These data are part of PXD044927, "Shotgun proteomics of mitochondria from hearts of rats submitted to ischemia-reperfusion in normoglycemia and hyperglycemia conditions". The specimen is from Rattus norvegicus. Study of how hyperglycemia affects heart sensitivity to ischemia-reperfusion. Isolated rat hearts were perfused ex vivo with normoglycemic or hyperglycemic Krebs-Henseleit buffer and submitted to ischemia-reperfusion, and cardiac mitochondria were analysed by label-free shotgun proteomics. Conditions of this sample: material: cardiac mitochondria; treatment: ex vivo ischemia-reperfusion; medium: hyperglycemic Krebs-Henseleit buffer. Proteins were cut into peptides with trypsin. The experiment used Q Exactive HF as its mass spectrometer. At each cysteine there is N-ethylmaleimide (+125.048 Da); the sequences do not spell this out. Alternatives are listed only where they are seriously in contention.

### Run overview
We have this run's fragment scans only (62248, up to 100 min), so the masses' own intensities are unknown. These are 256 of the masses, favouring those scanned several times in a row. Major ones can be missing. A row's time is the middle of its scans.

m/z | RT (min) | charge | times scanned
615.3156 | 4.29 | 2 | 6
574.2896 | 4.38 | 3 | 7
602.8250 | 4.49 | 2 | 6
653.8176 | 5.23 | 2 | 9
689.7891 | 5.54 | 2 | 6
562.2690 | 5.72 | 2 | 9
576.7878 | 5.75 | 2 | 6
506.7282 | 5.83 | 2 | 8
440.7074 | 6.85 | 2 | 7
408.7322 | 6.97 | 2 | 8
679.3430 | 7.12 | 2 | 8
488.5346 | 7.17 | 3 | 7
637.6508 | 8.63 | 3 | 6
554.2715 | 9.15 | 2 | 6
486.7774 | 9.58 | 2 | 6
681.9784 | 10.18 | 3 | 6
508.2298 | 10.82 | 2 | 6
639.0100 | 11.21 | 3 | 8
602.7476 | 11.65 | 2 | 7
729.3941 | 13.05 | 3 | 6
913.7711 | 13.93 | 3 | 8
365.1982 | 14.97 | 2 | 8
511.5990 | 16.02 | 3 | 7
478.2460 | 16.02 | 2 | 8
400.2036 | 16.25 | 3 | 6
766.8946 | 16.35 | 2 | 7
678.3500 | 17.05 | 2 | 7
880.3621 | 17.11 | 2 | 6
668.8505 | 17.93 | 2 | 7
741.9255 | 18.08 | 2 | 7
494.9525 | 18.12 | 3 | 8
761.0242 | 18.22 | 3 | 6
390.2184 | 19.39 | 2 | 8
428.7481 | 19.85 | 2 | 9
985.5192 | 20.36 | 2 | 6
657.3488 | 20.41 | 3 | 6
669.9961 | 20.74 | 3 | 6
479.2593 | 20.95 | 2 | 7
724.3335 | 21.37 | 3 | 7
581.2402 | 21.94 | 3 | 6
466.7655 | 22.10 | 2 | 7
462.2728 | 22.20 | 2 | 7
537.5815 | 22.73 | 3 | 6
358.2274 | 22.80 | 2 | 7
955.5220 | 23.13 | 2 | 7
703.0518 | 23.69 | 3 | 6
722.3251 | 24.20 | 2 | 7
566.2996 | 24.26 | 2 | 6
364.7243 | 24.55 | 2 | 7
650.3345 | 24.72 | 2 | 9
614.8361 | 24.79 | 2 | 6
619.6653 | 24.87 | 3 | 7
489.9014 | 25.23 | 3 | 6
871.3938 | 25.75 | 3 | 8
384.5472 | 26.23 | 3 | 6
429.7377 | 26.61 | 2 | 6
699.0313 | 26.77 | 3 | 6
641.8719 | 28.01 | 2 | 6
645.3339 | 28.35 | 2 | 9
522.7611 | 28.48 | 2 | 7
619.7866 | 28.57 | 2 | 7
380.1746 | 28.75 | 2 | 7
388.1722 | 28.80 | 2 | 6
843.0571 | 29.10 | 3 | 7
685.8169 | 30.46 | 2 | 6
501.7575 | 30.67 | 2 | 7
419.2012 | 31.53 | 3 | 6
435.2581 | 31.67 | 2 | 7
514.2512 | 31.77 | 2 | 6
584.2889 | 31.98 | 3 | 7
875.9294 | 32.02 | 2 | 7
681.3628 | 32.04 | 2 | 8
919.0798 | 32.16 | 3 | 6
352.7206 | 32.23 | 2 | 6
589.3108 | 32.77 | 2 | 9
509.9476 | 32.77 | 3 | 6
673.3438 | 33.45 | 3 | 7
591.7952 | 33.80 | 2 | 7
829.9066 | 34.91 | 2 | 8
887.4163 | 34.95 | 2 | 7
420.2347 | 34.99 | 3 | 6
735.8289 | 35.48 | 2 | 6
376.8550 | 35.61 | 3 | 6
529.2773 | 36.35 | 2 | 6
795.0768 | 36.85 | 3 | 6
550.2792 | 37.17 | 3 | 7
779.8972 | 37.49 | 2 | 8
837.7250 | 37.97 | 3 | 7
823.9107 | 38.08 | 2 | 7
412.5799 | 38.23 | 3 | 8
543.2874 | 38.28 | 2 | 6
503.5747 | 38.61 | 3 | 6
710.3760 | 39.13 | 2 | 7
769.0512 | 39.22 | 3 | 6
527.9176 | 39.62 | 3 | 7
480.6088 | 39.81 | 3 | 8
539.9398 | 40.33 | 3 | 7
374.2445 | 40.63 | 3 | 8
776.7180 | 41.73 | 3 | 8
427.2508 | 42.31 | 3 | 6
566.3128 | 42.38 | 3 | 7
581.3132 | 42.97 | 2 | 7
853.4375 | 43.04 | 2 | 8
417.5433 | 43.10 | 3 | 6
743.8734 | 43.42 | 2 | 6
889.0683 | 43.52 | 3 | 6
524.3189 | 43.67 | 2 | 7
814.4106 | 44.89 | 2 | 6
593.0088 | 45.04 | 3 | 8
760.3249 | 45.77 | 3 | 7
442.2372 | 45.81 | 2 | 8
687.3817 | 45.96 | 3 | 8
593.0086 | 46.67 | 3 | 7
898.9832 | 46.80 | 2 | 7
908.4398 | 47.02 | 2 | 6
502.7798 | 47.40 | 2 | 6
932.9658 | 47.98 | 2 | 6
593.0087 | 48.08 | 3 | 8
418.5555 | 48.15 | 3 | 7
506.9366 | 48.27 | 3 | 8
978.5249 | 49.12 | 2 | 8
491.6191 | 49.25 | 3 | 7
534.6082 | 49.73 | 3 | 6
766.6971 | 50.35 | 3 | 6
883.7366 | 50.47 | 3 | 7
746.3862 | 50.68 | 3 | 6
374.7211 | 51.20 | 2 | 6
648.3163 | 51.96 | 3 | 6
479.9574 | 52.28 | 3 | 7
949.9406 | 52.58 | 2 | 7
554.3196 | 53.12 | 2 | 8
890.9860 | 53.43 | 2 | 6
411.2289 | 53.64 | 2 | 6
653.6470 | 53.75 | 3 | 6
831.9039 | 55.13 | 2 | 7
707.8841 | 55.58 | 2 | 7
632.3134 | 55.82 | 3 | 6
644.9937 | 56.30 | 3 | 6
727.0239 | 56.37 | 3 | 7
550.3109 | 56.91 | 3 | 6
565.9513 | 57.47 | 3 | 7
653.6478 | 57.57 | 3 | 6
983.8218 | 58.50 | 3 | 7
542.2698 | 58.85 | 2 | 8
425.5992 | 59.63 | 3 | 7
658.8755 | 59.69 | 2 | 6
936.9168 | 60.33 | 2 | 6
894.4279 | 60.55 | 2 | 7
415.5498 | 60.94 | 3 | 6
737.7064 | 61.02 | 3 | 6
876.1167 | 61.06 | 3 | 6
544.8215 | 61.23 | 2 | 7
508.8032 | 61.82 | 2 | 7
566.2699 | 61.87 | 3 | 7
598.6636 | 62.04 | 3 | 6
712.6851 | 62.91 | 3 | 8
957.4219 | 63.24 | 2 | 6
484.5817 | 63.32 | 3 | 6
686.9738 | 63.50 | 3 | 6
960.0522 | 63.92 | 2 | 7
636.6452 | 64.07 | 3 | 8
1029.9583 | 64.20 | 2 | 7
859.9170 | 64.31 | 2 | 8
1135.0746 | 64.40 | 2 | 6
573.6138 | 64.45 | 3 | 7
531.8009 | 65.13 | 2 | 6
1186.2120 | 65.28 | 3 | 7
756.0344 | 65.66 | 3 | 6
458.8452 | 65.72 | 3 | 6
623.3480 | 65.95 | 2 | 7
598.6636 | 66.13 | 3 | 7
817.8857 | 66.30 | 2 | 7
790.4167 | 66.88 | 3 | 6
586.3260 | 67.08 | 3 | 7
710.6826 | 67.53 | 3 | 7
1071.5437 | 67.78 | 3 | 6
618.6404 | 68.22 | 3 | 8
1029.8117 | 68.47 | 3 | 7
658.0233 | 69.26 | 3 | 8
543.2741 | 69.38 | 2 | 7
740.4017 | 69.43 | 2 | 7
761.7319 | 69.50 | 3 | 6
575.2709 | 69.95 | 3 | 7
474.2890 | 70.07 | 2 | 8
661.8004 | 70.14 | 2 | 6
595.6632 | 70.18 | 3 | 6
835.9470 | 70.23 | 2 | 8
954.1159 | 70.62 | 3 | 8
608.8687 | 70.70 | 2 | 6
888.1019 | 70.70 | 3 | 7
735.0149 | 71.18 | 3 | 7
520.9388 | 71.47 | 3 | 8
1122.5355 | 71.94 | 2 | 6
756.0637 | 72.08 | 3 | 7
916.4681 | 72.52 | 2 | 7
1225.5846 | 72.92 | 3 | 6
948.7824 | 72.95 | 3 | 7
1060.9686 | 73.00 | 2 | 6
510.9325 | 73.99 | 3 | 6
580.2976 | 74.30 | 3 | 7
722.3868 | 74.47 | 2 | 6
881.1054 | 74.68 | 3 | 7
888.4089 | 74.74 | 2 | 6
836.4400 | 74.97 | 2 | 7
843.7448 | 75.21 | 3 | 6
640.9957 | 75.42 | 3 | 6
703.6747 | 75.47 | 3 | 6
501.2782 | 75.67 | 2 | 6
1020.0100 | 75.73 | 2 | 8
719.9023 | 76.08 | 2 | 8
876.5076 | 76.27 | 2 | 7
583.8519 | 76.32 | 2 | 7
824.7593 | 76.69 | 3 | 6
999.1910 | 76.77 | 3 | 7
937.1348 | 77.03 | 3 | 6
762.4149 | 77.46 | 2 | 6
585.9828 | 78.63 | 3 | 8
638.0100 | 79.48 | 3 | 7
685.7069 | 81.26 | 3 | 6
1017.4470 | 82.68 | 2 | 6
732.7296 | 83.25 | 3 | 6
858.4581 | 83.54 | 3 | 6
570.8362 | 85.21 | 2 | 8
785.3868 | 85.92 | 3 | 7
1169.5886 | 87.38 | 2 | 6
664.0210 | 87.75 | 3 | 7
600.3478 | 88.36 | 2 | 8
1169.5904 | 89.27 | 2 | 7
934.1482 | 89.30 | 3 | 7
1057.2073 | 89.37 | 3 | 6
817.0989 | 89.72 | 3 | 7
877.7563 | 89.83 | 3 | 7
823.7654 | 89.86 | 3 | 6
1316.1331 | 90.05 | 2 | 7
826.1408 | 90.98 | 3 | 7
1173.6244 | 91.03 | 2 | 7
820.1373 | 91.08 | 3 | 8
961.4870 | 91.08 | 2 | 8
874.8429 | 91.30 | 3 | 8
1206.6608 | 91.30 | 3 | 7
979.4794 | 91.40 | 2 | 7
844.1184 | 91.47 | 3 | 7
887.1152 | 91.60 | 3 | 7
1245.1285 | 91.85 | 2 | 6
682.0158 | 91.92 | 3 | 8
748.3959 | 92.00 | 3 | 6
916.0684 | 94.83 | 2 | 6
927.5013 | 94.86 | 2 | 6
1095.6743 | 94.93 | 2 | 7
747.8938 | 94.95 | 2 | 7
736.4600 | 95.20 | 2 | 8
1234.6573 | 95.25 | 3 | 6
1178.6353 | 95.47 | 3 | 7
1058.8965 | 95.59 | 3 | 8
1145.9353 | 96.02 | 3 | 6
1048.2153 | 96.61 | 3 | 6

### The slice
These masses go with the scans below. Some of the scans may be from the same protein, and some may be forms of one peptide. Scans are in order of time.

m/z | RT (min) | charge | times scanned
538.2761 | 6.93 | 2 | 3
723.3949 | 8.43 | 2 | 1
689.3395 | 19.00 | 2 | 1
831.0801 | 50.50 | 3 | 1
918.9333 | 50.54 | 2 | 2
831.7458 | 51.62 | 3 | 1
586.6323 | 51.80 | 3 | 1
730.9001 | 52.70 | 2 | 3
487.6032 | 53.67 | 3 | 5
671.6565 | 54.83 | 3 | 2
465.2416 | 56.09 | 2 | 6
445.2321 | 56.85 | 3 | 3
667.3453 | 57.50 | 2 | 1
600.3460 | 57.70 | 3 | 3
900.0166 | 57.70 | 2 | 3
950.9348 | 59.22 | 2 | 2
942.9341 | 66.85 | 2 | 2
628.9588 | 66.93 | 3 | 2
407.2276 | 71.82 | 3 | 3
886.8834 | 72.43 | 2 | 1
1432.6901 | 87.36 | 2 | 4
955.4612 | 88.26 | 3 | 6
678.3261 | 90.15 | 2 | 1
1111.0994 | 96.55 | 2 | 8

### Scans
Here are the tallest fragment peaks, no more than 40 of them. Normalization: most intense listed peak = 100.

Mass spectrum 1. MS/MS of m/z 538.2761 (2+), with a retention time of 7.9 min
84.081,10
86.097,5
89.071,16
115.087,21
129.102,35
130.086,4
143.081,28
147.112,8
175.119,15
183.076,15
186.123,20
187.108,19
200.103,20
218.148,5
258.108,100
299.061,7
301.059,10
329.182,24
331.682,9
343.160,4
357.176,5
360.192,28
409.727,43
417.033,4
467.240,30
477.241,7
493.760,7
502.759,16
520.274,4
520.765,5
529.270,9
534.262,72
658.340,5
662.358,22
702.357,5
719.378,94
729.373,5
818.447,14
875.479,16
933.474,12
Identified fragments: 84.081 K-NH3 immonium, 115.087 a2+, 143.081 b2+, 175.119 y1+, 186.123 int. GK, 258.108 b3+, 329.182 a4+, 331.682 y6++, 343.160 int. ADVG, 357.176 b4+, 360.192 y7++, 409.727 y8++, 467.240 y9++, 477.241 y4+, 502.759 y10++, 529.270 p-H2O++, 534.262 y5+, 662.358 y6+, 702.357 y7-NH3+, 719.378 y7+, 818.447 y8+, 933.474 y9+
Possible identities:
1. AADVGKGSSQR: firm

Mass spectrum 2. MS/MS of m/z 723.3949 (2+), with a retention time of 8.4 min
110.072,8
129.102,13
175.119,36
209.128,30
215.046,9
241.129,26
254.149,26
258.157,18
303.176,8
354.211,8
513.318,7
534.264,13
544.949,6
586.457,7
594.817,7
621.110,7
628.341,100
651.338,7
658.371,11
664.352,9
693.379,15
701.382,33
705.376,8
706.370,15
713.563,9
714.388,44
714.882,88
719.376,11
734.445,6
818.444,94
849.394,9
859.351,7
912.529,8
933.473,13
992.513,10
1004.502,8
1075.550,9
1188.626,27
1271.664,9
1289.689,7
Compared with scan 1, this peptide measures about 370.24 Da heavier. Shared peaks include scan 1's y1+, y5+, y7+, y8+ and y9+. Shifted by that mass: that scan's b2+ to 513.318 (b5+ here), b3+ to 628.341 (b6+ here).
Identified fragments: 175.119 y1+, 241.129 b2-NH3+, 258.157 b2+, 303.176 y2+, 354.211 b3-NH3+, 513.318 b5+, 534.264 y5+, 594.817 y12++, 628.341 b6+, 664.352 y13-NH3++, 714.388 p-H2O++, 714.882 p-NH3++, 719.376 y7+, 818.444 y8+, 912.529 b9+, 933.473 y9+, 1004.502 y10+, 1075.550 y11+, 1188.626 y12+, 1271.664 b13+
Possible identities:
1. TRLAADVGKGSSQR: firm

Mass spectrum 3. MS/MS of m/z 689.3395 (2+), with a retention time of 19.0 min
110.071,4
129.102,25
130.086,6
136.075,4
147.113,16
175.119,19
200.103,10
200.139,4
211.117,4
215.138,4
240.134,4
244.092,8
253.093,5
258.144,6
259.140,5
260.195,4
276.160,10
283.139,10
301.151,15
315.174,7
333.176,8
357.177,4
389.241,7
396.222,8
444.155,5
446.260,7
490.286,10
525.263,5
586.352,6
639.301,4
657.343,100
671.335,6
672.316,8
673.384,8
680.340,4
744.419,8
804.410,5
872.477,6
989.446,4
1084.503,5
Identified fragments: 129.102 y1-H2O+, 130.086 y1-NH3+, 147.113 y1+, 260.195 y2+, 586.352 y6+, 673.384 y7+, 744.419 y8+, 872.477 y9+
Possible identities:
1. VSDGM(ox)QASGPATLK: good

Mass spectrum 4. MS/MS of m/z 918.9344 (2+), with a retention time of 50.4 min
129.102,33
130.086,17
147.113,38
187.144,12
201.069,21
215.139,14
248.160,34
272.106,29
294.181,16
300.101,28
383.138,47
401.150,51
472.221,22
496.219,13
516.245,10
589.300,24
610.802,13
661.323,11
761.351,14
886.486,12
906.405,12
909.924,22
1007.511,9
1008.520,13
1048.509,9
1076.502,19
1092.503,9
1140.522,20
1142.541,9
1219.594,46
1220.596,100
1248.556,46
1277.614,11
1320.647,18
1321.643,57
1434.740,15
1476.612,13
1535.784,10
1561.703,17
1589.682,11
Identified fragments: 129.102 y1-H2O+, 130.086 y1-NH3+, 147.113 y1+, 248.160 y2+, 589.300 y4+, 761.351 y6+, 906.405 b8+, 909.924 p-H2O++, 1048.509 a10+, 1076.502 b10+, 1248.556 b12+, 1476.612 b13+, 1561.703 a14+, 1589.682 b14+
Possible identities:
1. GSSQREFNGLGDCLTK: good
Likely co-fragmented peptide: CATITPDEARVEEFK/2 at m/z 917.44, with 294.181 y2+, 300.101 b2+, 401.150 b3+, 1007.511 y8+, 1219.594 y10+, 1320.647 y11+

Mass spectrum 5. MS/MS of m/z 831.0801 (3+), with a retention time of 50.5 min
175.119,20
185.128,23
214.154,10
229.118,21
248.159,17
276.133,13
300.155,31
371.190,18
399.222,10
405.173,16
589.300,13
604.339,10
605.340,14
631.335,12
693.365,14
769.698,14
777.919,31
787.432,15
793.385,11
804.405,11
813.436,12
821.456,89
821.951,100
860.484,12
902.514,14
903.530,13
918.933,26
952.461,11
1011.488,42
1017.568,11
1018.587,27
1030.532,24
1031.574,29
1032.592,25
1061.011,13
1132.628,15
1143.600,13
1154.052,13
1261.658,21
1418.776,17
Identified fragments: 185.128 b2+, 248.159 y2+, 371.190 b4+, 589.300 y4+, 793.385 y22+++, 918.933 y16++, 1011.488 y18++, 1061.011 y19++, 1154.052 y21++
Possible identities:
1. LAADVGKGSSQREFNGLGDCLTK: good

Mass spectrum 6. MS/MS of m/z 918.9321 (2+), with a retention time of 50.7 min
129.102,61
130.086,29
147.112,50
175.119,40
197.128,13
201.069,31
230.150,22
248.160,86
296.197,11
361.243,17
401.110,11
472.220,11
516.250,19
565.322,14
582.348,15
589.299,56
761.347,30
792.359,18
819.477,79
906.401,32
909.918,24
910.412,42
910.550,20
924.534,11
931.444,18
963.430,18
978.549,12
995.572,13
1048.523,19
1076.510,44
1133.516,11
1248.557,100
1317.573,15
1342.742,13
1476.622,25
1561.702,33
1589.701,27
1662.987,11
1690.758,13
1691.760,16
The same precursor as scan 4 and at about the same time. Shared peaks include that scan's b10+, b12+, b13+, b14+, y1+, y2+, y4+ and y6+.
Identified fragments: 129.102 y1-H2O+, 130.086 y1-NH3+, 147.112 y1+, 230.150 y2-H2O+, 248.160 y2+, 361.243 y3+, 401.110 int. GDC, 516.250 b5+, 589.299 y4+, 761.347 y6+, 792.359 b7+, 906.401 b8+, 909.918 p-H2O++, 910.412 p-NH3++, 931.444 y8+, 963.430 b9+, 1076.510 b10+, 1133.516 b11+, 1248.557 b12+, 1476.622 b13+, 1561.702 a14+, 1589.701 b14+, 1690.758 b15+, 1691.760 b15+ isotope
Possible identities:
1. GSSQREFNGLGDCLTK: firm

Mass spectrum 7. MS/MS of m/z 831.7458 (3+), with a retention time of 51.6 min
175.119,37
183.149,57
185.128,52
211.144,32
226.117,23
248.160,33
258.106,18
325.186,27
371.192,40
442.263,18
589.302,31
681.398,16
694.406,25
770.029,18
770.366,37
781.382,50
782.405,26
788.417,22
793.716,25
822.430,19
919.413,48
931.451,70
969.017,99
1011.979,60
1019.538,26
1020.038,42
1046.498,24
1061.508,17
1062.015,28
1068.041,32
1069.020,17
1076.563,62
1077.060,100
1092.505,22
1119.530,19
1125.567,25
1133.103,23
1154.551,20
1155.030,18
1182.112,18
Identified fragments: 185.128 b2+, 248.160 y2+, 258.106 int. AAD, 371.192 b4+, 589.302 y4+, 770.029 y21+++, 770.366 y21+++ isotope, 781.382 b15++, 782.405 b9-NH3+, 793.716 y22+++, 919.413 y16++, 931.451 y8+, 1011.979 y18++, 1061.508 y19++, 1062.015 y19++ isotope, 1154.551 y21++
Possible identities:
1. LAADVGKGSSQREFN(deam)GLGDCLTK at M+1: good

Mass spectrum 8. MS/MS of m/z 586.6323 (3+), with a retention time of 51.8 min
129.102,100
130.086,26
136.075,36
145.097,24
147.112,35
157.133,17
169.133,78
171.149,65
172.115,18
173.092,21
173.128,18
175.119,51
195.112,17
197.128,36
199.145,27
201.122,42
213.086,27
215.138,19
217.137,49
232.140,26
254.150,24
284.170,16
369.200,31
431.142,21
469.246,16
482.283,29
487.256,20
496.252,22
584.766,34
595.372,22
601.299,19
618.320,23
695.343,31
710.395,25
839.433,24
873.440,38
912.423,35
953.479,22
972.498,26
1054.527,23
Identified fragments: 145.097 a2+, 173.092 b2+, 175.119 y1+, 232.140 y2+, 369.200 y3+, 482.283 y4+, 595.372 y5+, 601.299 y10++, 695.343 y12++, 710.395 y6+, 839.433 y7+, 953.479 y8+, 1054.527 y9+
Possible identities:
1. ATPVTSFTNEDLLHGR: firm

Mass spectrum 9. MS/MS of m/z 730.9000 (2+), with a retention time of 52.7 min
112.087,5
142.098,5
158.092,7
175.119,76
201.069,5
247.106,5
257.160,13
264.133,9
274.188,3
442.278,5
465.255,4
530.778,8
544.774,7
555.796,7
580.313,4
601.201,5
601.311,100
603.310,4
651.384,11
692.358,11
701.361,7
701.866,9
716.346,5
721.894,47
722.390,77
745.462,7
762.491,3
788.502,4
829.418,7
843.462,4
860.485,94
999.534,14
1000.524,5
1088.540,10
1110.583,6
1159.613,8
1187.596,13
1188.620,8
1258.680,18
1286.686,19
Identified fragments: 112.087 R-NH3 immonium, 158.092 y1-NH3+, 175.119 y1+, 257.160 y2-NH3+, 264.133 a2+, 274.188 y2+, 544.774 b8++, 601.311 y4+, 716.346 y5+, 721.894 p-H2O++, 722.390 p-NH3++, 745.462 b6+, 829.418 y6+, 843.462 b7-NH3+, 860.485 b7+, 999.534 y8+, 1088.540 b8+, 1159.613 a9+, 1187.596 b9+, 1258.680 a10+, 1286.686 b10+
Possible identities:
1. QYK(me3)GIIDCVVR: good

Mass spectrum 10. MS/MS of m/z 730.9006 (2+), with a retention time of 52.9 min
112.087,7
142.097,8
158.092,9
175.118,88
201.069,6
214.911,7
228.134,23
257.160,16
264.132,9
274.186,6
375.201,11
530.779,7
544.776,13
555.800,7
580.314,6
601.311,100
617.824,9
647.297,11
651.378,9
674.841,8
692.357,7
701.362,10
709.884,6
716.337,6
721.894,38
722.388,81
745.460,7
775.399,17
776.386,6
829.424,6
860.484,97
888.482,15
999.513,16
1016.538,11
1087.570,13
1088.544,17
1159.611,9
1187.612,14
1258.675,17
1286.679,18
Same precursor as scan 9 and at about the same time. Recurring here: that scan's b8++, b9+, b10+, y1+, y2+, y4+, y5+ and y6+.
Identified fragments: 112.087 R-NH3 immonium, 158.092 y1-NH3+, 175.118 y1+, 257.160 y2-NH3+, 264.132 a2+, 274.186 y2+, 544.776 b8++, 601.311 y4+, 716.337 y5+, 721.894 p-H2O++, 722.388 p-NH3++, 745.460 b6+, 829.424 y6+, 860.484 b7+, 1088.544 b8+, 1159.611 a9+, 1187.612 b9+, 1258.675 a10+, 1286.679 b10+
Possible identities:
1. QYK(me3)GIIDCVVR: good

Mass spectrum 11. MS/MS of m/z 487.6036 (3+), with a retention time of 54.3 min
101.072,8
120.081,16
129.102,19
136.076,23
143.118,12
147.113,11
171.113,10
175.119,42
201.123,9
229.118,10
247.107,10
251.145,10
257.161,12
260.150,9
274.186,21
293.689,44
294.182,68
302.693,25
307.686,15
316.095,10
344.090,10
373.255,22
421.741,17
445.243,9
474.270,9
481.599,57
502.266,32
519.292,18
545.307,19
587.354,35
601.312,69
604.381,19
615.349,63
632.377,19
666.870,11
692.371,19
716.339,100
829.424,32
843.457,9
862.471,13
The same neutral mass as scan 10, at another charge. The peaks in common include scan 10's y1+, y2+, y4+, y5+ and y6+.
Identified fragments: 101.072 a1+, 136.076 Y immonium, 143.118 int. GI-CO, 171.113 int. GI, 175.119 y1+, 201.123 int. ID-CO, 229.118 int. ID, 251.145 b4-H2O++, 257.161 y2-NH3+, 260.150 b4++, 274.186 y2+, 307.686 b5-H2O++, 316.095 int. DC-CO, 344.090 int. DC, 373.255 y3+, 421.741 b7-H2O++, 445.243 b3-NH3+, 481.599 p-H2O+++, 502.266 b4-NH3+, 519.292 b4+, 601.312 y4+, 604.381 a5+, 615.349 b5-NH3+, 632.377 b5+, 666.870 y10++, 716.339 y5+, 829.424 y6+, 843.457 b7-NH3+
Possible identities:
1. QYK(me3)GIIDCVVR: good

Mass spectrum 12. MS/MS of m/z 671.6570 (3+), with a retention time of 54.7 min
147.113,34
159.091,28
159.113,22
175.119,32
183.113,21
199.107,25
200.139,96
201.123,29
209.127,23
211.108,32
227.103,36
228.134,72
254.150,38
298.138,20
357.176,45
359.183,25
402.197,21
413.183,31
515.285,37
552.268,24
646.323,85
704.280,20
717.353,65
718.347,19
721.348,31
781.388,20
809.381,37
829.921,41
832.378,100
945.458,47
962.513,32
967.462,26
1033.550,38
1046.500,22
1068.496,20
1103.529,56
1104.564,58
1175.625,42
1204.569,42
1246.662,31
Identified fragments: 147.113 y1+, 159.091 W immonium, 359.183 y4++, 402.197 b4+, 515.285 b5+, 552.268 y8++, 646.323 b6+, 717.353 y4+, 781.388 a7+, 809.381 b7+, 832.378 y5+, 945.458 y6+, 967.462 b9+, 1046.500 y7+, 1068.496 b10+, 1103.529 y8+, 1204.569 y9+
Possible identities:
1. KGTDIMYTGTLDCWRK: firm
Likely co-fragmented peptide: NLEPEWAAAATEVKEQTK/3 at m/z 672.34, with 228.134 b2+, 357.176 b3+, 962.513 y8+, 1033.550 y9+, 1175.625 y11+, 1246.662 y12+

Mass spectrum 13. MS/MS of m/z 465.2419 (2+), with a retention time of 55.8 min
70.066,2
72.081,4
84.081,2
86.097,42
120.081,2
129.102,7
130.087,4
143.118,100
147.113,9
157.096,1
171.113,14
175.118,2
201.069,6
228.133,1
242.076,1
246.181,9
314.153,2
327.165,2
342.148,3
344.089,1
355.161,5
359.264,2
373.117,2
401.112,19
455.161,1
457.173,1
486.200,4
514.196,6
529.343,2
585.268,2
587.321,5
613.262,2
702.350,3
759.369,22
Identified fragments: 72.081 V immonium, 84.081 K-NH3 immonium, 86.097 L/I immonium, 129.102 y1-H2O+, 130.087 y1-NH3+, 143.118 a2+, 147.113 y1+, 171.113 b2+, 228.133 b3+, 246.181 y2+, 314.153 int. CL-CO, 342.148 int. CL, 344.089 int. DC, 359.264 y3+, 401.112 int. GDC, 457.173 int. DCL, 514.196 int. LGDC, 587.321 y4+, 702.350 y5+, 759.369 y6+
Possible identities:
1. GLGDCLVK: firm

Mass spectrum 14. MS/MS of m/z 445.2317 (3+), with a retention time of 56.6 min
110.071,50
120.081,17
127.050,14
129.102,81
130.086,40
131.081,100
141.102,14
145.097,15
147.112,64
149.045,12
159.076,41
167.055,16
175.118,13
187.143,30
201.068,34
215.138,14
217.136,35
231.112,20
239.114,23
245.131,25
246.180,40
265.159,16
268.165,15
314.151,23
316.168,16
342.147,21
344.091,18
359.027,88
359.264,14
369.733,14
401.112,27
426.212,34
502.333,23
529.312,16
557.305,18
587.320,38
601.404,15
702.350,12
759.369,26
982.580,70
Relative to scan 13, the neutral mass is about 404.20 Da heavier. Shared peaks include that scan's y1+, y2+, y3+, y4+, y5+ and y6+.
Identified fragments: 120.081 F immonium, 129.102 y1-H2O+, 130.086 y1-NH3+, 147.112 y1+, 246.180 y2+, 359.264 y3+, 401.112 int. GDC, 557.305 b5-H2O+, 587.320 y4+, 702.350 y5+, 759.369 y6+
Possible identities:
1. EFKGLGDCLVK: firm

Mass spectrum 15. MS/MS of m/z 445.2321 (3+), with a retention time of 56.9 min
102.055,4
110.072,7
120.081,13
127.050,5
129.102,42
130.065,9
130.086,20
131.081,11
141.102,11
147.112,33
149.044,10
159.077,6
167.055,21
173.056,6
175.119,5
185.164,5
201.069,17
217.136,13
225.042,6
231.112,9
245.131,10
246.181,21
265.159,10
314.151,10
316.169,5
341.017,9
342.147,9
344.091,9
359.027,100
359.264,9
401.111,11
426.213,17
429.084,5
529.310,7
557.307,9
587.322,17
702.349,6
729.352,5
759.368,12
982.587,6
The same precursor as scan 14 and at about the same time. Recurring here: that scan's y1+, y2+, y3+, y4+, y5+ and y6+.
Identified fragments: 102.055 a1+, 120.081 F immonium, 129.102 y1-H2O+, 130.086 y1-NH3+, 147.112 y1+, 246.181 y2+, 359.264 y3+, 401.111 int. GDC, 557.307 b5-H2O+, 587.322 y4+, 702.349 y5+, 729.352 b7-H2O+, 759.368 y6+
Possible identities:
1. EFKGLGDCLVK: firm

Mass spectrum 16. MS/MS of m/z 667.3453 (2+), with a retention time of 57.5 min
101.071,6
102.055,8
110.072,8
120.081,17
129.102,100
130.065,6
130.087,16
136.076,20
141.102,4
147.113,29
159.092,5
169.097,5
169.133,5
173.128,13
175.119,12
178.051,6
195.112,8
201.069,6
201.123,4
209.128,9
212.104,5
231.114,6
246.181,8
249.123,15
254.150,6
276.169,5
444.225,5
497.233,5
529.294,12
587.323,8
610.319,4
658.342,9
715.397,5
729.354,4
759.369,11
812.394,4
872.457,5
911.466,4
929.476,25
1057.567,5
Same neutral mass as scan 15, at another charge. Recurring here: scan 15's y1+, y2+, y4+ and y6+.
Identified fragments: 102.055 a1+, 120.081 F immonium, 129.102 y1-H2O+, 130.087 y1-NH3+, 147.113 y1+, 246.181 y2+, 249.123 a2+, 276.169 int. FK, 444.225 b4-H2O+, 529.294 y9++, 587.323 y4+, 658.342 p-H2O++, 729.354 b7-H2O+, 759.369 y6+, 872.457 y7+, 911.466 y8-H2O+, 929.476 y8+, 1057.567 y9+
Possible identities:
1. EFKGLGDCLVK: firm

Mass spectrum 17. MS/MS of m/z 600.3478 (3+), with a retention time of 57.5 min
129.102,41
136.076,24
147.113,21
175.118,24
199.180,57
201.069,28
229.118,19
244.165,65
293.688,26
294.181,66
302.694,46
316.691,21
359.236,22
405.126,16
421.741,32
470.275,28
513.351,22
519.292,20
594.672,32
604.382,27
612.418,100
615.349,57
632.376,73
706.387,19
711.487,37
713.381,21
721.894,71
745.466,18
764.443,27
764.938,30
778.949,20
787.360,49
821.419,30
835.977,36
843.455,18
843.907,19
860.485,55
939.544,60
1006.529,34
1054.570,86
Compared with scan 11, this peptide measures about 338.23 Da heavier. Shared peaks include scan 11's b4+ and b5+. Moved by the same mass: that scan's y1+ to 513.351 (y4+ here), y2+ to 612.418 (y5+ here), y3+ to 711.487 (y6+ here), y4+ to 939.544 (y7+ here), y5+ to 1054.570 (y8+ here).
Identified fragments: 129.102 y1-H2O+, 136.076 Y immonium, 147.113 y1+, 229.118 int. ID, 244.165 y2+, 316.691 b5++, 421.741 b7-H2O++, 470.275 y7++, 513.351 y4+, 519.292 b4+, 594.672 p-NH3+++, 604.382 a5+, 612.418 y5+, 615.349 b5-NH3+, 632.376 b5+, 711.487 y6+, 713.381 b11-NH3++, 721.894 b11++, 745.466 b6+, 835.977 y13++, 843.455 b7-NH3+, 860.485 b7+, 939.544 y7+, 1054.570 y8+
Possible identities:
1. QYK(me3)GIIDCVVRIPK: good

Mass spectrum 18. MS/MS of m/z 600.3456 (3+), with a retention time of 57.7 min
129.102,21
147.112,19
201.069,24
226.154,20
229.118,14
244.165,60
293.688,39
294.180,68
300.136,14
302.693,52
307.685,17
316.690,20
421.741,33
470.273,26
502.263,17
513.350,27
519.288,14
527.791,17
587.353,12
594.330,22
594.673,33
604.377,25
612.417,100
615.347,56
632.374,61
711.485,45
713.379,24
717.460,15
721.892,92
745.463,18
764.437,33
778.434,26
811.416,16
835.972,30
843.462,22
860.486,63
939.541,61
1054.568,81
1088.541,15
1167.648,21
The same precursor as scan 17 and at about the same time. Shared peaks include that scan's y1+, y2+, y4+, y5+, y6+, y7+, y7++ and y8+.
Identified fragments: 129.102 y1-H2O+, 147.112 y1+, 226.154 y2-H2O+, 229.118 int. ID, 244.165 y2+, 307.685 b5-H2O++, 316.690 b5++, 421.741 b7-H2O++, 470.273 y7++, 502.263 b4-NH3+, 513.350 y4+, 519.288 b4+, 527.791 y8++, 594.673 p-NH3+++, 604.377 a5+, 612.417 y5+, 615.347 b5-NH3+, 632.374 b5+, 711.485 y6+, 713.379 b11-NH3++, 717.460 a6+, 721.892 b11++, 745.463 b6+, 778.434 b12++, 843.462 b7-NH3+, 860.486 b7+, 939.541 y7+, 1054.568 y8+, 1088.541 b8+, 1167.648 y9+
Possible identities:
1. QYK(me3)GIIDCVVRIPK: good

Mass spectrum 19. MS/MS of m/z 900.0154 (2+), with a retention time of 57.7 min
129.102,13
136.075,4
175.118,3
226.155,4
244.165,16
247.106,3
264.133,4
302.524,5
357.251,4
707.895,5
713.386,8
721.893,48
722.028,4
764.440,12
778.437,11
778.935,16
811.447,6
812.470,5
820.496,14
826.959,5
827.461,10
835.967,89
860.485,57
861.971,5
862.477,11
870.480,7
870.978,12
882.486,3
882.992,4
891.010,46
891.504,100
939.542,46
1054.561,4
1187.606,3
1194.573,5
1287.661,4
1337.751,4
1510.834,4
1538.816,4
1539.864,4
Same neutral mass as scan 18, at another charge and at about the same time. Shared peaks include scan 18's b7+, b11++, b12++, y2+, y7+ and y8+.
Identified fragments: 129.102 y1-H2O+, 136.075 Y immonium, 226.155 y2-H2O+, 244.165 y2+, 264.133 a2+, 357.251 y3+, 713.386 b11-NH3++, 721.893 b11++, 778.437 b12++, 778.935 b12++ isotope, 826.959 b13++, 827.461 y13-NH3++, 860.485 b7+, 891.010 p-H2O++, 891.504 p-NH3++, 939.542 y7+, 1054.561 y8+, 1187.606 b9+, 1337.751 y11+, 1538.816 b12-NH3+
Possible identities:
1. QYK(me3)GIIDCVVRIPK: good

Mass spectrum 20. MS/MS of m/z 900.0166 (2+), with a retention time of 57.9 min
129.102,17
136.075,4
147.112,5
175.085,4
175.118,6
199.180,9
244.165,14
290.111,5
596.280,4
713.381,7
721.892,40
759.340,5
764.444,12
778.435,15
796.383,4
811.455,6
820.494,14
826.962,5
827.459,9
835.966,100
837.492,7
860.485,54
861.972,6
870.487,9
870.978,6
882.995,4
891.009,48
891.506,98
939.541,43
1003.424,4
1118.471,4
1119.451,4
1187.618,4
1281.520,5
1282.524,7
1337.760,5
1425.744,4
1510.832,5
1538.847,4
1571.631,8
Identified fragments: 129.102 y1-H2O+, 136.075 Y immonium, 147.112 y1+, 244.165 y2+, 713.381 b11-NH3++, 721.892 b11++, 778.435 b12++, 826.962 b13++, 827.459 b13++ isotope, 860.485 b7+, 891.009 p-H2O++, 891.506 p-NH3++, 939.541 y7+, 1187.618 b9+, 1337.760 y11+, 1425.744 b11-NH3+, 1538.847 b12-NH3+
Possible identities:
1. QYK(me3)GIIDCVVRIPK: tentative

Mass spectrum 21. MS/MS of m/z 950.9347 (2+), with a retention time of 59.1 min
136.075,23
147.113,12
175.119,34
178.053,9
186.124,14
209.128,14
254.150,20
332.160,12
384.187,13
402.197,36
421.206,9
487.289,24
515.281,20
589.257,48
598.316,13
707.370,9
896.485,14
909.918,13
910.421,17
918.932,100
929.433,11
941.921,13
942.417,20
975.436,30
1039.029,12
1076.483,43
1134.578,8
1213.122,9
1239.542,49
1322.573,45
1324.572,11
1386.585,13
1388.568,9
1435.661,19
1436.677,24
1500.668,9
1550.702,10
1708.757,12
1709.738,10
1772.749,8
Identified fragments: 136.075 Y immonium, 175.119 y1+, 186.124 b2+, 384.187 b4-H2O+, 402.197 b4+, 487.289 a5+, 515.281 b5+, 589.257 y3+, 598.316 b6-CH4SO+, 918.932 p-CH4SO++, 941.921 p-H2O++, 942.417 p-NH3++, 975.436 y7+, 1076.483 y8+, 1239.542 y9+, 1386.585 y10+, 1435.661 y11-CH4SO+, 1550.702 y12-CH4SO+, 1708.757 b14-H2O+, 1709.738 b14-NH3+, 1772.749 y14+
Possible identities:
1. KGTDIM(ox)YTGTLDCWR: firm

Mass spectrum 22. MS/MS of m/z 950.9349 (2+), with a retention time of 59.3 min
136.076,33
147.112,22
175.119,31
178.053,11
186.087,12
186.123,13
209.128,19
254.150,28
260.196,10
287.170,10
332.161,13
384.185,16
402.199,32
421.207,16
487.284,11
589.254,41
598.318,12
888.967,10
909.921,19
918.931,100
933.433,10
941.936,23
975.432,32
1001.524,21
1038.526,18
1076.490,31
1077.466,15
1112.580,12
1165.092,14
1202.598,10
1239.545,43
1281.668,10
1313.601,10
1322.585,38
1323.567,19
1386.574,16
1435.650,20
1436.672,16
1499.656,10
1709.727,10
The same precursor as scan 21 and at about the same time. The peaks in common include scan 21's b2+, b4+, y1+, y3+, y7+, y8+, y9+ and y10+.
Identified fragments: 136.076 Y immonium, 175.119 y1+, 186.123 b2+, 287.170 b3+, 384.185 b4-H2O+, 402.199 b4+, 589.254 y3+, 598.318 b6-CH4SO+, 918.931 p-CH4SO++, 941.936 p-H2O++, 975.432 y7+, 1076.490 y8+, 1239.545 y9+, 1322.585 y10-CH4SO+, 1386.574 y10+, 1499.656 y11+, 1709.727 b14-NH3+
Possible identities:
1. KGTDIM(ox)YTGTLDCWR: firm

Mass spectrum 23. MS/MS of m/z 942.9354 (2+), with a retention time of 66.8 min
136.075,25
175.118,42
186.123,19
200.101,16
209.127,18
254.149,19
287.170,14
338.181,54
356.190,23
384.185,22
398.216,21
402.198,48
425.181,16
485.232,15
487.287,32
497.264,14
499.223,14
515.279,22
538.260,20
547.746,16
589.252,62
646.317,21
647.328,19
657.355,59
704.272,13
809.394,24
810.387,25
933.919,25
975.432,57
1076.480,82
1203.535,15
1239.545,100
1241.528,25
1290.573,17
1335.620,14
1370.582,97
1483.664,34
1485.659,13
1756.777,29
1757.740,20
Against scan 21, the neutral mass is about 16.00 Da lighter. Shared peaks include scan 21's b2+, b4+, b5+, y1+, y3+, y7+, y8+ and y9+. Moved by the same mass: that scan's y10+ to 1370.582, y14+ to 1756.777.
Identified fragments: 136.075 Y immonium, 175.118 y1+, 186.123 b2+, 287.170 b3+, 384.185 b4-H2O+, 402.198 b4+, 487.287 a5+, 497.264 b5-H2O+, 515.279 b5+, 589.252 y3+, 646.317 b6+, 704.272 y4+, 809.394 b7+, 933.919 p-H2O++, 975.432 y7+, 1076.480 y8+, 1239.545 y9+, 1370.582 y10+, 1483.664 y11+, 1756.777 y14+
Possible identities:
1. KGTDIMYTGTLDCWR: firm

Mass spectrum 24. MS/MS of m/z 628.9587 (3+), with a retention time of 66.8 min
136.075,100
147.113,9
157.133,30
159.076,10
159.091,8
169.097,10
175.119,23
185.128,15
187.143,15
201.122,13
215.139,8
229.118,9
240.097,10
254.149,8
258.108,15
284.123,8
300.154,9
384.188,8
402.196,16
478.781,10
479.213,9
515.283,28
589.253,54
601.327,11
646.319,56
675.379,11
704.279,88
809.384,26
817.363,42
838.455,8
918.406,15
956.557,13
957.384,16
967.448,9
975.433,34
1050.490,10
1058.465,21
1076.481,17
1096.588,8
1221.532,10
Same neutral mass as scan 23, at another charge and at about the same time. Recurring here: that scan's b5+, b6+, b7+, y1+, y3+, y4+, y7+ and y8+.
Identified fragments: 136.075 Y immonium, 159.076 int. GT, 159.091 W immonium, 169.097 b2-NH3+, 175.119 y1+, 187.143 int. TL-CO, 201.122 int. DI-CO, 215.139 int. TL, 229.118 int. DI, 384.188 b4-H2O+, 402.196 b4+, 479.213 y7-H2O++, 515.283 b5+, 589.253 y3+, 646.319 b6+, 704.279 y4+, 809.384 b7+, 817.363 y5+, 918.406 y6+, 967.448 b9+, 975.433 y7+, 1050.490 b10-H2O+, 1058.465 y8-H2O+, 1076.481 y8+, 1221.532 y9-H2O+
Possible identities:
1. KGTDIMYTGTLDCWR: firm

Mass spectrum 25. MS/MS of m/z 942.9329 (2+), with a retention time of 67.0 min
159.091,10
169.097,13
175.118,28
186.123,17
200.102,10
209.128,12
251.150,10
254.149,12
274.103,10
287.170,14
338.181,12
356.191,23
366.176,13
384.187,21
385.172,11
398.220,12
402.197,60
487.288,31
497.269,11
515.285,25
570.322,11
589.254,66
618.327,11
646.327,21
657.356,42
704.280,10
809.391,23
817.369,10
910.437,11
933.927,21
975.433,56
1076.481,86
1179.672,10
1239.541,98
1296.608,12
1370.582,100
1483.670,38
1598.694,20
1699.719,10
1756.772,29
Same neutral mass as scan 24, in a different charge state and at about the same time. The peaks in common include that scan's b6+, b7+, y1+, y3+, y4+, y5+, y7+ and y8+.
Identified fragments: 159.091 W immonium, 169.097 b2-NH3+, 175.118 y1+, 186.123 b2+, 274.103 int. GTD, 287.170 b3+, 384.187 b4-H2O+, 385.172 b4-NH3+, 402.197 b4+, 487.288 a5+, 497.269 b5-H2O+, 515.285 b5+, 589.254 y3+, 618.327 a6+, 646.327 b6+, 704.280 y4+, 809.391 b7+, 817.369 y5+, 910.437 b8+, 933.927 p-H2O++, 975.433 y7+, 1076.481 y8+, 1239.541 y9+, 1296.608 b12+, 1370.582 y10+, 1483.670 y11+, 1598.694 y12+, 1756.772 y14+
Possible identities:
1. KGTDIMYTGTLDCWR: firm

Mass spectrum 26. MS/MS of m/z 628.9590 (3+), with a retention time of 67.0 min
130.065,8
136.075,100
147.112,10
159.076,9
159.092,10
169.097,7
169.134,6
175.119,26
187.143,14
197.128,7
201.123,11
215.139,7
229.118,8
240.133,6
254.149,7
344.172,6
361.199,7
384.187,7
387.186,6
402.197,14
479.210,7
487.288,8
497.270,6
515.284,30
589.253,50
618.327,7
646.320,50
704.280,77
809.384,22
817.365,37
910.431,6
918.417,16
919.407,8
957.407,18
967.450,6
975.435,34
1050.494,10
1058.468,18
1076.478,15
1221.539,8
Same precursor as scan 24 and at about the same time. The peaks in common include that scan's b9+, y1+, y3+, y4+, y5+, y6+, y7+ and y8+.
Identified fragments: 136.075 Y immonium, 159.076 int. GT, 159.092 W immonium, 169.097 b2-NH3+, 175.119 y1+, 187.143 int. TL-CO, 197.128 int. TL-H2O, 201.123 int. DI-CO, 215.139 int. TL, 229.118 int. DI, 344.172 y2-NH3+, 361.199 y2+, 384.187 b4-H2O+, 387.186 int. GTDI, 402.197 b4+, 479.210 y7-H2O++, 487.288 a5+, 497.270 b5-H2O+, 515.284 b5+, 589.253 y3+, 618.327 a6+, 646.320 b6+, 704.280 y4+, 809.384 b7+, 817.365 y5+, 910.431 b8+, 918.417 y6+, 967.450 b9+, 975.435 y7+, 1050.494 b10-H2O+, 1058.468 y8-H2O+, 1076.478 y8+, 1221.539 y9-H2O+
Possible identities:
1. KGTDIMYTGTLDCWR: firm

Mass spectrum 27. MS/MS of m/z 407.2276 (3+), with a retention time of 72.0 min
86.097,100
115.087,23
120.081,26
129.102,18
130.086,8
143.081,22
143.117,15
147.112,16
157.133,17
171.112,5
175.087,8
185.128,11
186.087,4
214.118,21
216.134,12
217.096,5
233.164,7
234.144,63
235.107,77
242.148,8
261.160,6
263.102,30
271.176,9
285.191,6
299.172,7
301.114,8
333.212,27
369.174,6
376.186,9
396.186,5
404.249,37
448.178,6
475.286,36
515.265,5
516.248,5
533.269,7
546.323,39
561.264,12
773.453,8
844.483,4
Identified fragments: 86.097 L/I immonium, 115.087 int. AA-CO, 120.081 F immonium, 129.102 y1-H2O+, 130.086 y1-NH3+, 143.081 int. AA, 143.117 int. GI-CO, 147.112 y1+, 157.133 int. LA-CO, 171.112 int. GI, 185.128 int. LA, 186.087 int. AGG, 214.118 int. AAA, 216.134 y2-H2O+, 233.164 int. FL-CO, 234.144 y2+, 235.107 a2+, 242.148 int. LAG, 261.160 int. FL, 263.102 b2+, 299.172 int. LAGG, 333.212 y3+, 376.186 b3+, 404.249 y4+, 475.286 y5+, 533.269 a6+, 546.323 y6+, 561.264 b6+, 773.453 y9+, 844.483 y10+
Possible identities:
1. DFLAGGIAAAVSK: firm

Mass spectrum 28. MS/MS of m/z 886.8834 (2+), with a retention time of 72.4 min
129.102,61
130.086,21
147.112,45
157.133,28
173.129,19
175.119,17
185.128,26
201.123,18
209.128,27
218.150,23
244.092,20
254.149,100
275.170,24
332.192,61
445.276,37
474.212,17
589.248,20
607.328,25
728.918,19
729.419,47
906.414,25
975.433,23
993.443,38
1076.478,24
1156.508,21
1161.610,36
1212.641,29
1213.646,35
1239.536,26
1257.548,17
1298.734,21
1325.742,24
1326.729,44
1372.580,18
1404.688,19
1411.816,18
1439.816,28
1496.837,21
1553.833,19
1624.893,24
Against scan 21, the neutral mass is about 128.10 Da lighter. Recurring here: that scan's y1+, y3+, y7+, y8+ and y9+.
Identified fragments: 175.119 y1+, 589.248 y3+, 975.433 y7+, 1076.478 y8+, 1239.536 y9+
Possible identities:
1. GTDIM(ox)YTGTLDCWR: good
Likely co-fragmented peptide: GVNEDTYSGFLDCAR/2 at m/z 886.38, with 474.212 y3+, 906.414 y7+, 993.443 y8+, 1156.508 y9+, 1257.548 y10+, 1372.580 y11+

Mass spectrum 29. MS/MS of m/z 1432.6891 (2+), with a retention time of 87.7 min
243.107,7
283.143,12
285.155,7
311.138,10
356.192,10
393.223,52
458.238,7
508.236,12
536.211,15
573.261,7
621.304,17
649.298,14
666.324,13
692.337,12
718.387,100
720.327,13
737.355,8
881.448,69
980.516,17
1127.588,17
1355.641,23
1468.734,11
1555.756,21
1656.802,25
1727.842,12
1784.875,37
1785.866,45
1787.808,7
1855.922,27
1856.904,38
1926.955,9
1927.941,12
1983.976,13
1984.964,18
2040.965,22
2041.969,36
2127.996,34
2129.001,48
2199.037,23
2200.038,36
Identified fragments: 243.107 int. AGN, 283.143 a2+, 285.155 int. GNL, 311.138 b2+, 356.192 int. AGNL, 393.223 y3+, 536.211 b5-NH3+, 649.298 b6-NH3+, 666.324 b6+, 718.387 y6+, 720.327 b7-NH3+, 737.355 b7+, 881.448 y7+, 980.516 y8+, 1127.588 y9+, 1355.641 y10+, 1468.734 y11+, 1555.756 y12+, 1656.802 y13+, 1727.842 y14+, 1784.875 y15+, 1785.866 y15+ isotope, 1855.922 y16+, 1926.955 y17+, 1983.976 y18+, 1984.964 y18+ isotope, 2040.965 y19+, 2041.969 y19+ isotope, 2127.996 y20+, 2129.001 b21-H2O+, 2199.037 y21+, 2200.038 y21+ isotope
Possible identities:
1. YFAGNLASGGAAGATSLCFVYPLDFAR: firm

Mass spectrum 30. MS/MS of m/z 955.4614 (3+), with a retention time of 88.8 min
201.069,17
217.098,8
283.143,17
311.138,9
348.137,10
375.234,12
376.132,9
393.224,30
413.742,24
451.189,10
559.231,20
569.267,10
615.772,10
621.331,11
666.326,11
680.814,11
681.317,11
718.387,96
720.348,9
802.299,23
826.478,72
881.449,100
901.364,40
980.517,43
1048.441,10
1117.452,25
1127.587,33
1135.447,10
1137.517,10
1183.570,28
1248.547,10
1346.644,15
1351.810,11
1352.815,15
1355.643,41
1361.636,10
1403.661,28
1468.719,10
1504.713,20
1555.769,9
Same neutral mass as scan 29, at another charge. Shared peaks include scan 29's y3+, y6+, y7+, y8+, y9+, y10+, y11+ and y12+.
Identified fragments: 283.143 a2+, 311.138 b2+, 348.137 int. CF-CO, 376.132 int. CF, 393.224 y3+, 621.331 y5+, 666.326 b6+, 718.387 y6+, 881.449 y7+, 980.517 y8+, 1127.587 y9+, 1355.643 y10+, 1468.719 y11+, 1555.769 y12+
Possible identities:
1. YFAGNLASGGAAGATSLCFVYPLDFAR: good

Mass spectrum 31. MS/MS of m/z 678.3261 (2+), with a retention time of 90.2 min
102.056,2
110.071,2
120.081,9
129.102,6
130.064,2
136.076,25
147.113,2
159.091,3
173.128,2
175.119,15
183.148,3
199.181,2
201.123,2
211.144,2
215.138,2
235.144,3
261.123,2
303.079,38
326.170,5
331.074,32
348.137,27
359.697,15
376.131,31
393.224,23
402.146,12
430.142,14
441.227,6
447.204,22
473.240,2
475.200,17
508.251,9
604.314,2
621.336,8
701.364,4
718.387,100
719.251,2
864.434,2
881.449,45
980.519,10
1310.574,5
Relative to scan 30, this peptide measures about 1508.72 Da lighter. Recurring here: scan 30's y3+, y5+, y6+, y7+ and y8+.
Identified fragments: 120.081 F immonium, 136.076 Y immonium, 175.119 y1+, 183.148 int. PL-CO, 211.144 int. PL, 261.123 int. YP, 326.170 int. PLD, 348.137 a2+, 359.697 y6++, 376.131 b2+, 393.224 y3+, 441.227 y7++, 447.204 a3+, 473.240 int. PLDF, 475.200 b3+, 508.251 y4+, 604.314 y5-NH3+, 621.336 y5+, 701.364 y6-NH3+, 718.387 y6+, 881.449 y7+, 980.519 y8+
Possible identities:
1. CFVYPLDFAR: firm

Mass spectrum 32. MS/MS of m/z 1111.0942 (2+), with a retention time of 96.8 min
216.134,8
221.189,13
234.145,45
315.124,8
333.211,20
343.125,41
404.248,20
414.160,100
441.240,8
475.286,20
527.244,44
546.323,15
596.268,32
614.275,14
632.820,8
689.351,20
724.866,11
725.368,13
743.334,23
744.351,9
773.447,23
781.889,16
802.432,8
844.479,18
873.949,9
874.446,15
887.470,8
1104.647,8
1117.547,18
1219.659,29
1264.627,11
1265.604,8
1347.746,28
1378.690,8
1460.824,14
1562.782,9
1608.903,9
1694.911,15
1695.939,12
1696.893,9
Against scan 27, the neutral mass is about 1001.51 Da heavier. Recurring here: scan 27's y2+, y3+, y4+, y5+, y6+, y9+ and y10+. Shifted by that mass: that scan's b2+ to 1264.627 (b11+ here), b6+ to 1562.782 (b15+ here).
Identified fragments: 216.134 y2-H2O+, 234.145 y2+, 315.124 a3+, 333.211 y3+, 343.125 b3+, 404.248 y4+, 414.160 b4+, 475.286 y5+, 527.244 b5+, 546.323 y6+, 596.268 b6-H2O+, 614.275 b6+, 632.820 b11++, 689.351 b12++, 724.866 b13++, 725.368 b13++ isotope, 743.334 b7-H2O+, 773.447 y9+, 781.889 b15++, 844.479 y10+, 873.949 b17++, 874.446 b17++ isotope, 1104.647 y12+, 1117.547 b10+, 1219.659 y13+, 1264.627 b11+, 1347.746 y14+, 1460.824 y15+, 1562.782 b15+
Possible identities:
1. (ac)-GDQALSFLKDFLAGGIAAAVSK: firm

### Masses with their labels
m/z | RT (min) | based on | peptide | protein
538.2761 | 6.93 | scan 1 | AADVGKGSSQR | Slc25a4
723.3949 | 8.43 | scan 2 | TRLAADVGKGSSQR | Slc25a4
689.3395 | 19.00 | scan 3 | VSDGM(ox)QASGPATLK | Cspg4
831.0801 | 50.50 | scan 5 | LAADVGKGSSQREFNGLGDCLTK | Slc25a4
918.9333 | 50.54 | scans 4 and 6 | GSSQREFNGLGDCLTK | Slc25a4
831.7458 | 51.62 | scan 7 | LAADVGKGSSQREFN(deam)GLGDCLTK at M+1 | Slc25a4
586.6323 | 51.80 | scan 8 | ATPVTSFTNEDLLHGR | Cspg4
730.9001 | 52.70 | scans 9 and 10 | QYK(me3)GIIDCVVR | Slc25a4 (or a close relative)
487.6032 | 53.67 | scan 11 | QYK(me3)GIIDCVVR | Slc25a4 (or a close relative)
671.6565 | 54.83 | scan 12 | KGTDIMYTGTLDCWRK | Slc25a5
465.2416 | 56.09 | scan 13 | GLGDCLVK | Slc25a5
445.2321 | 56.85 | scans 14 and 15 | EFKGLGDCLVK | Slc25a5
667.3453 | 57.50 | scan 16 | EFKGLGDCLVK | Slc25a5
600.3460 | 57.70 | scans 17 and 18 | QYK(me3)GIIDCVVRIPK | Slc25a4 (or a close relative)
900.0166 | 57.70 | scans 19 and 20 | QYK(me3)GIIDCVVRIPK | Slc25a4 (or a close relative)
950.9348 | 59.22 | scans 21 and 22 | KGTDIM(ox)YTGTLDCWR | Slc25a5
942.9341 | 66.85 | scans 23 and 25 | KGTDIMYTGTLDCWR | Slc25a5
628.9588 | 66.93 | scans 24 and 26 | KGTDIMYTGTLDCWR | Slc25a5
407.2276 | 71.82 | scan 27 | DFLAGGIAAAVSK | Slc25a4
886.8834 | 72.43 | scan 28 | GTDIM(ox)YTGTLDCWR | Slc25a5
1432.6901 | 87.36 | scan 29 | YFAGNLASGGAAGATSLCFVYPLDFAR | Slc25a4 (or a close relative)
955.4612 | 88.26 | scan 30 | YFAGNLASGGAAGATSLCFVYPLDFAR | Slc25a4 (or a close relative)
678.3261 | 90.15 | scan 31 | CFVYPLDFAR | Slc25a4 (or a close relative)
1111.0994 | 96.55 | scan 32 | (ac)-GDQALSFLKDFLAGGIAAAVSK | Slc25a4

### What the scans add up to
- Scans 1, 2, 4, 5, 6, 7, 9, 10, 11, 17, 18, 19, 27, 29, 30, 31 and 32: 10 peptides of ADP/ATP translocase 1 (Slc25a4, Q05962). These scans cover residues 2-23, 50-63 and 112-163 of its 298 residues. 4 of the peptides could also come from a close relative. Scan 20 may belong here too.
- Scans 3 and 8: 2 peptides of Chondroitin sulfate proteoglycan 4 (Cspg4, Q00657). These scans cover residues 643-656 and 958-973 of its 2326 residues.
- Scans 12, 13, 14, 15, 16, 21, 22, 23, 24, 25, 26 and 28: 5 peptides of ADP/ATP translocase 2 (Slc25a5, Q09073). These scans cover residues 153-163 and 245-260 of its 298 residues.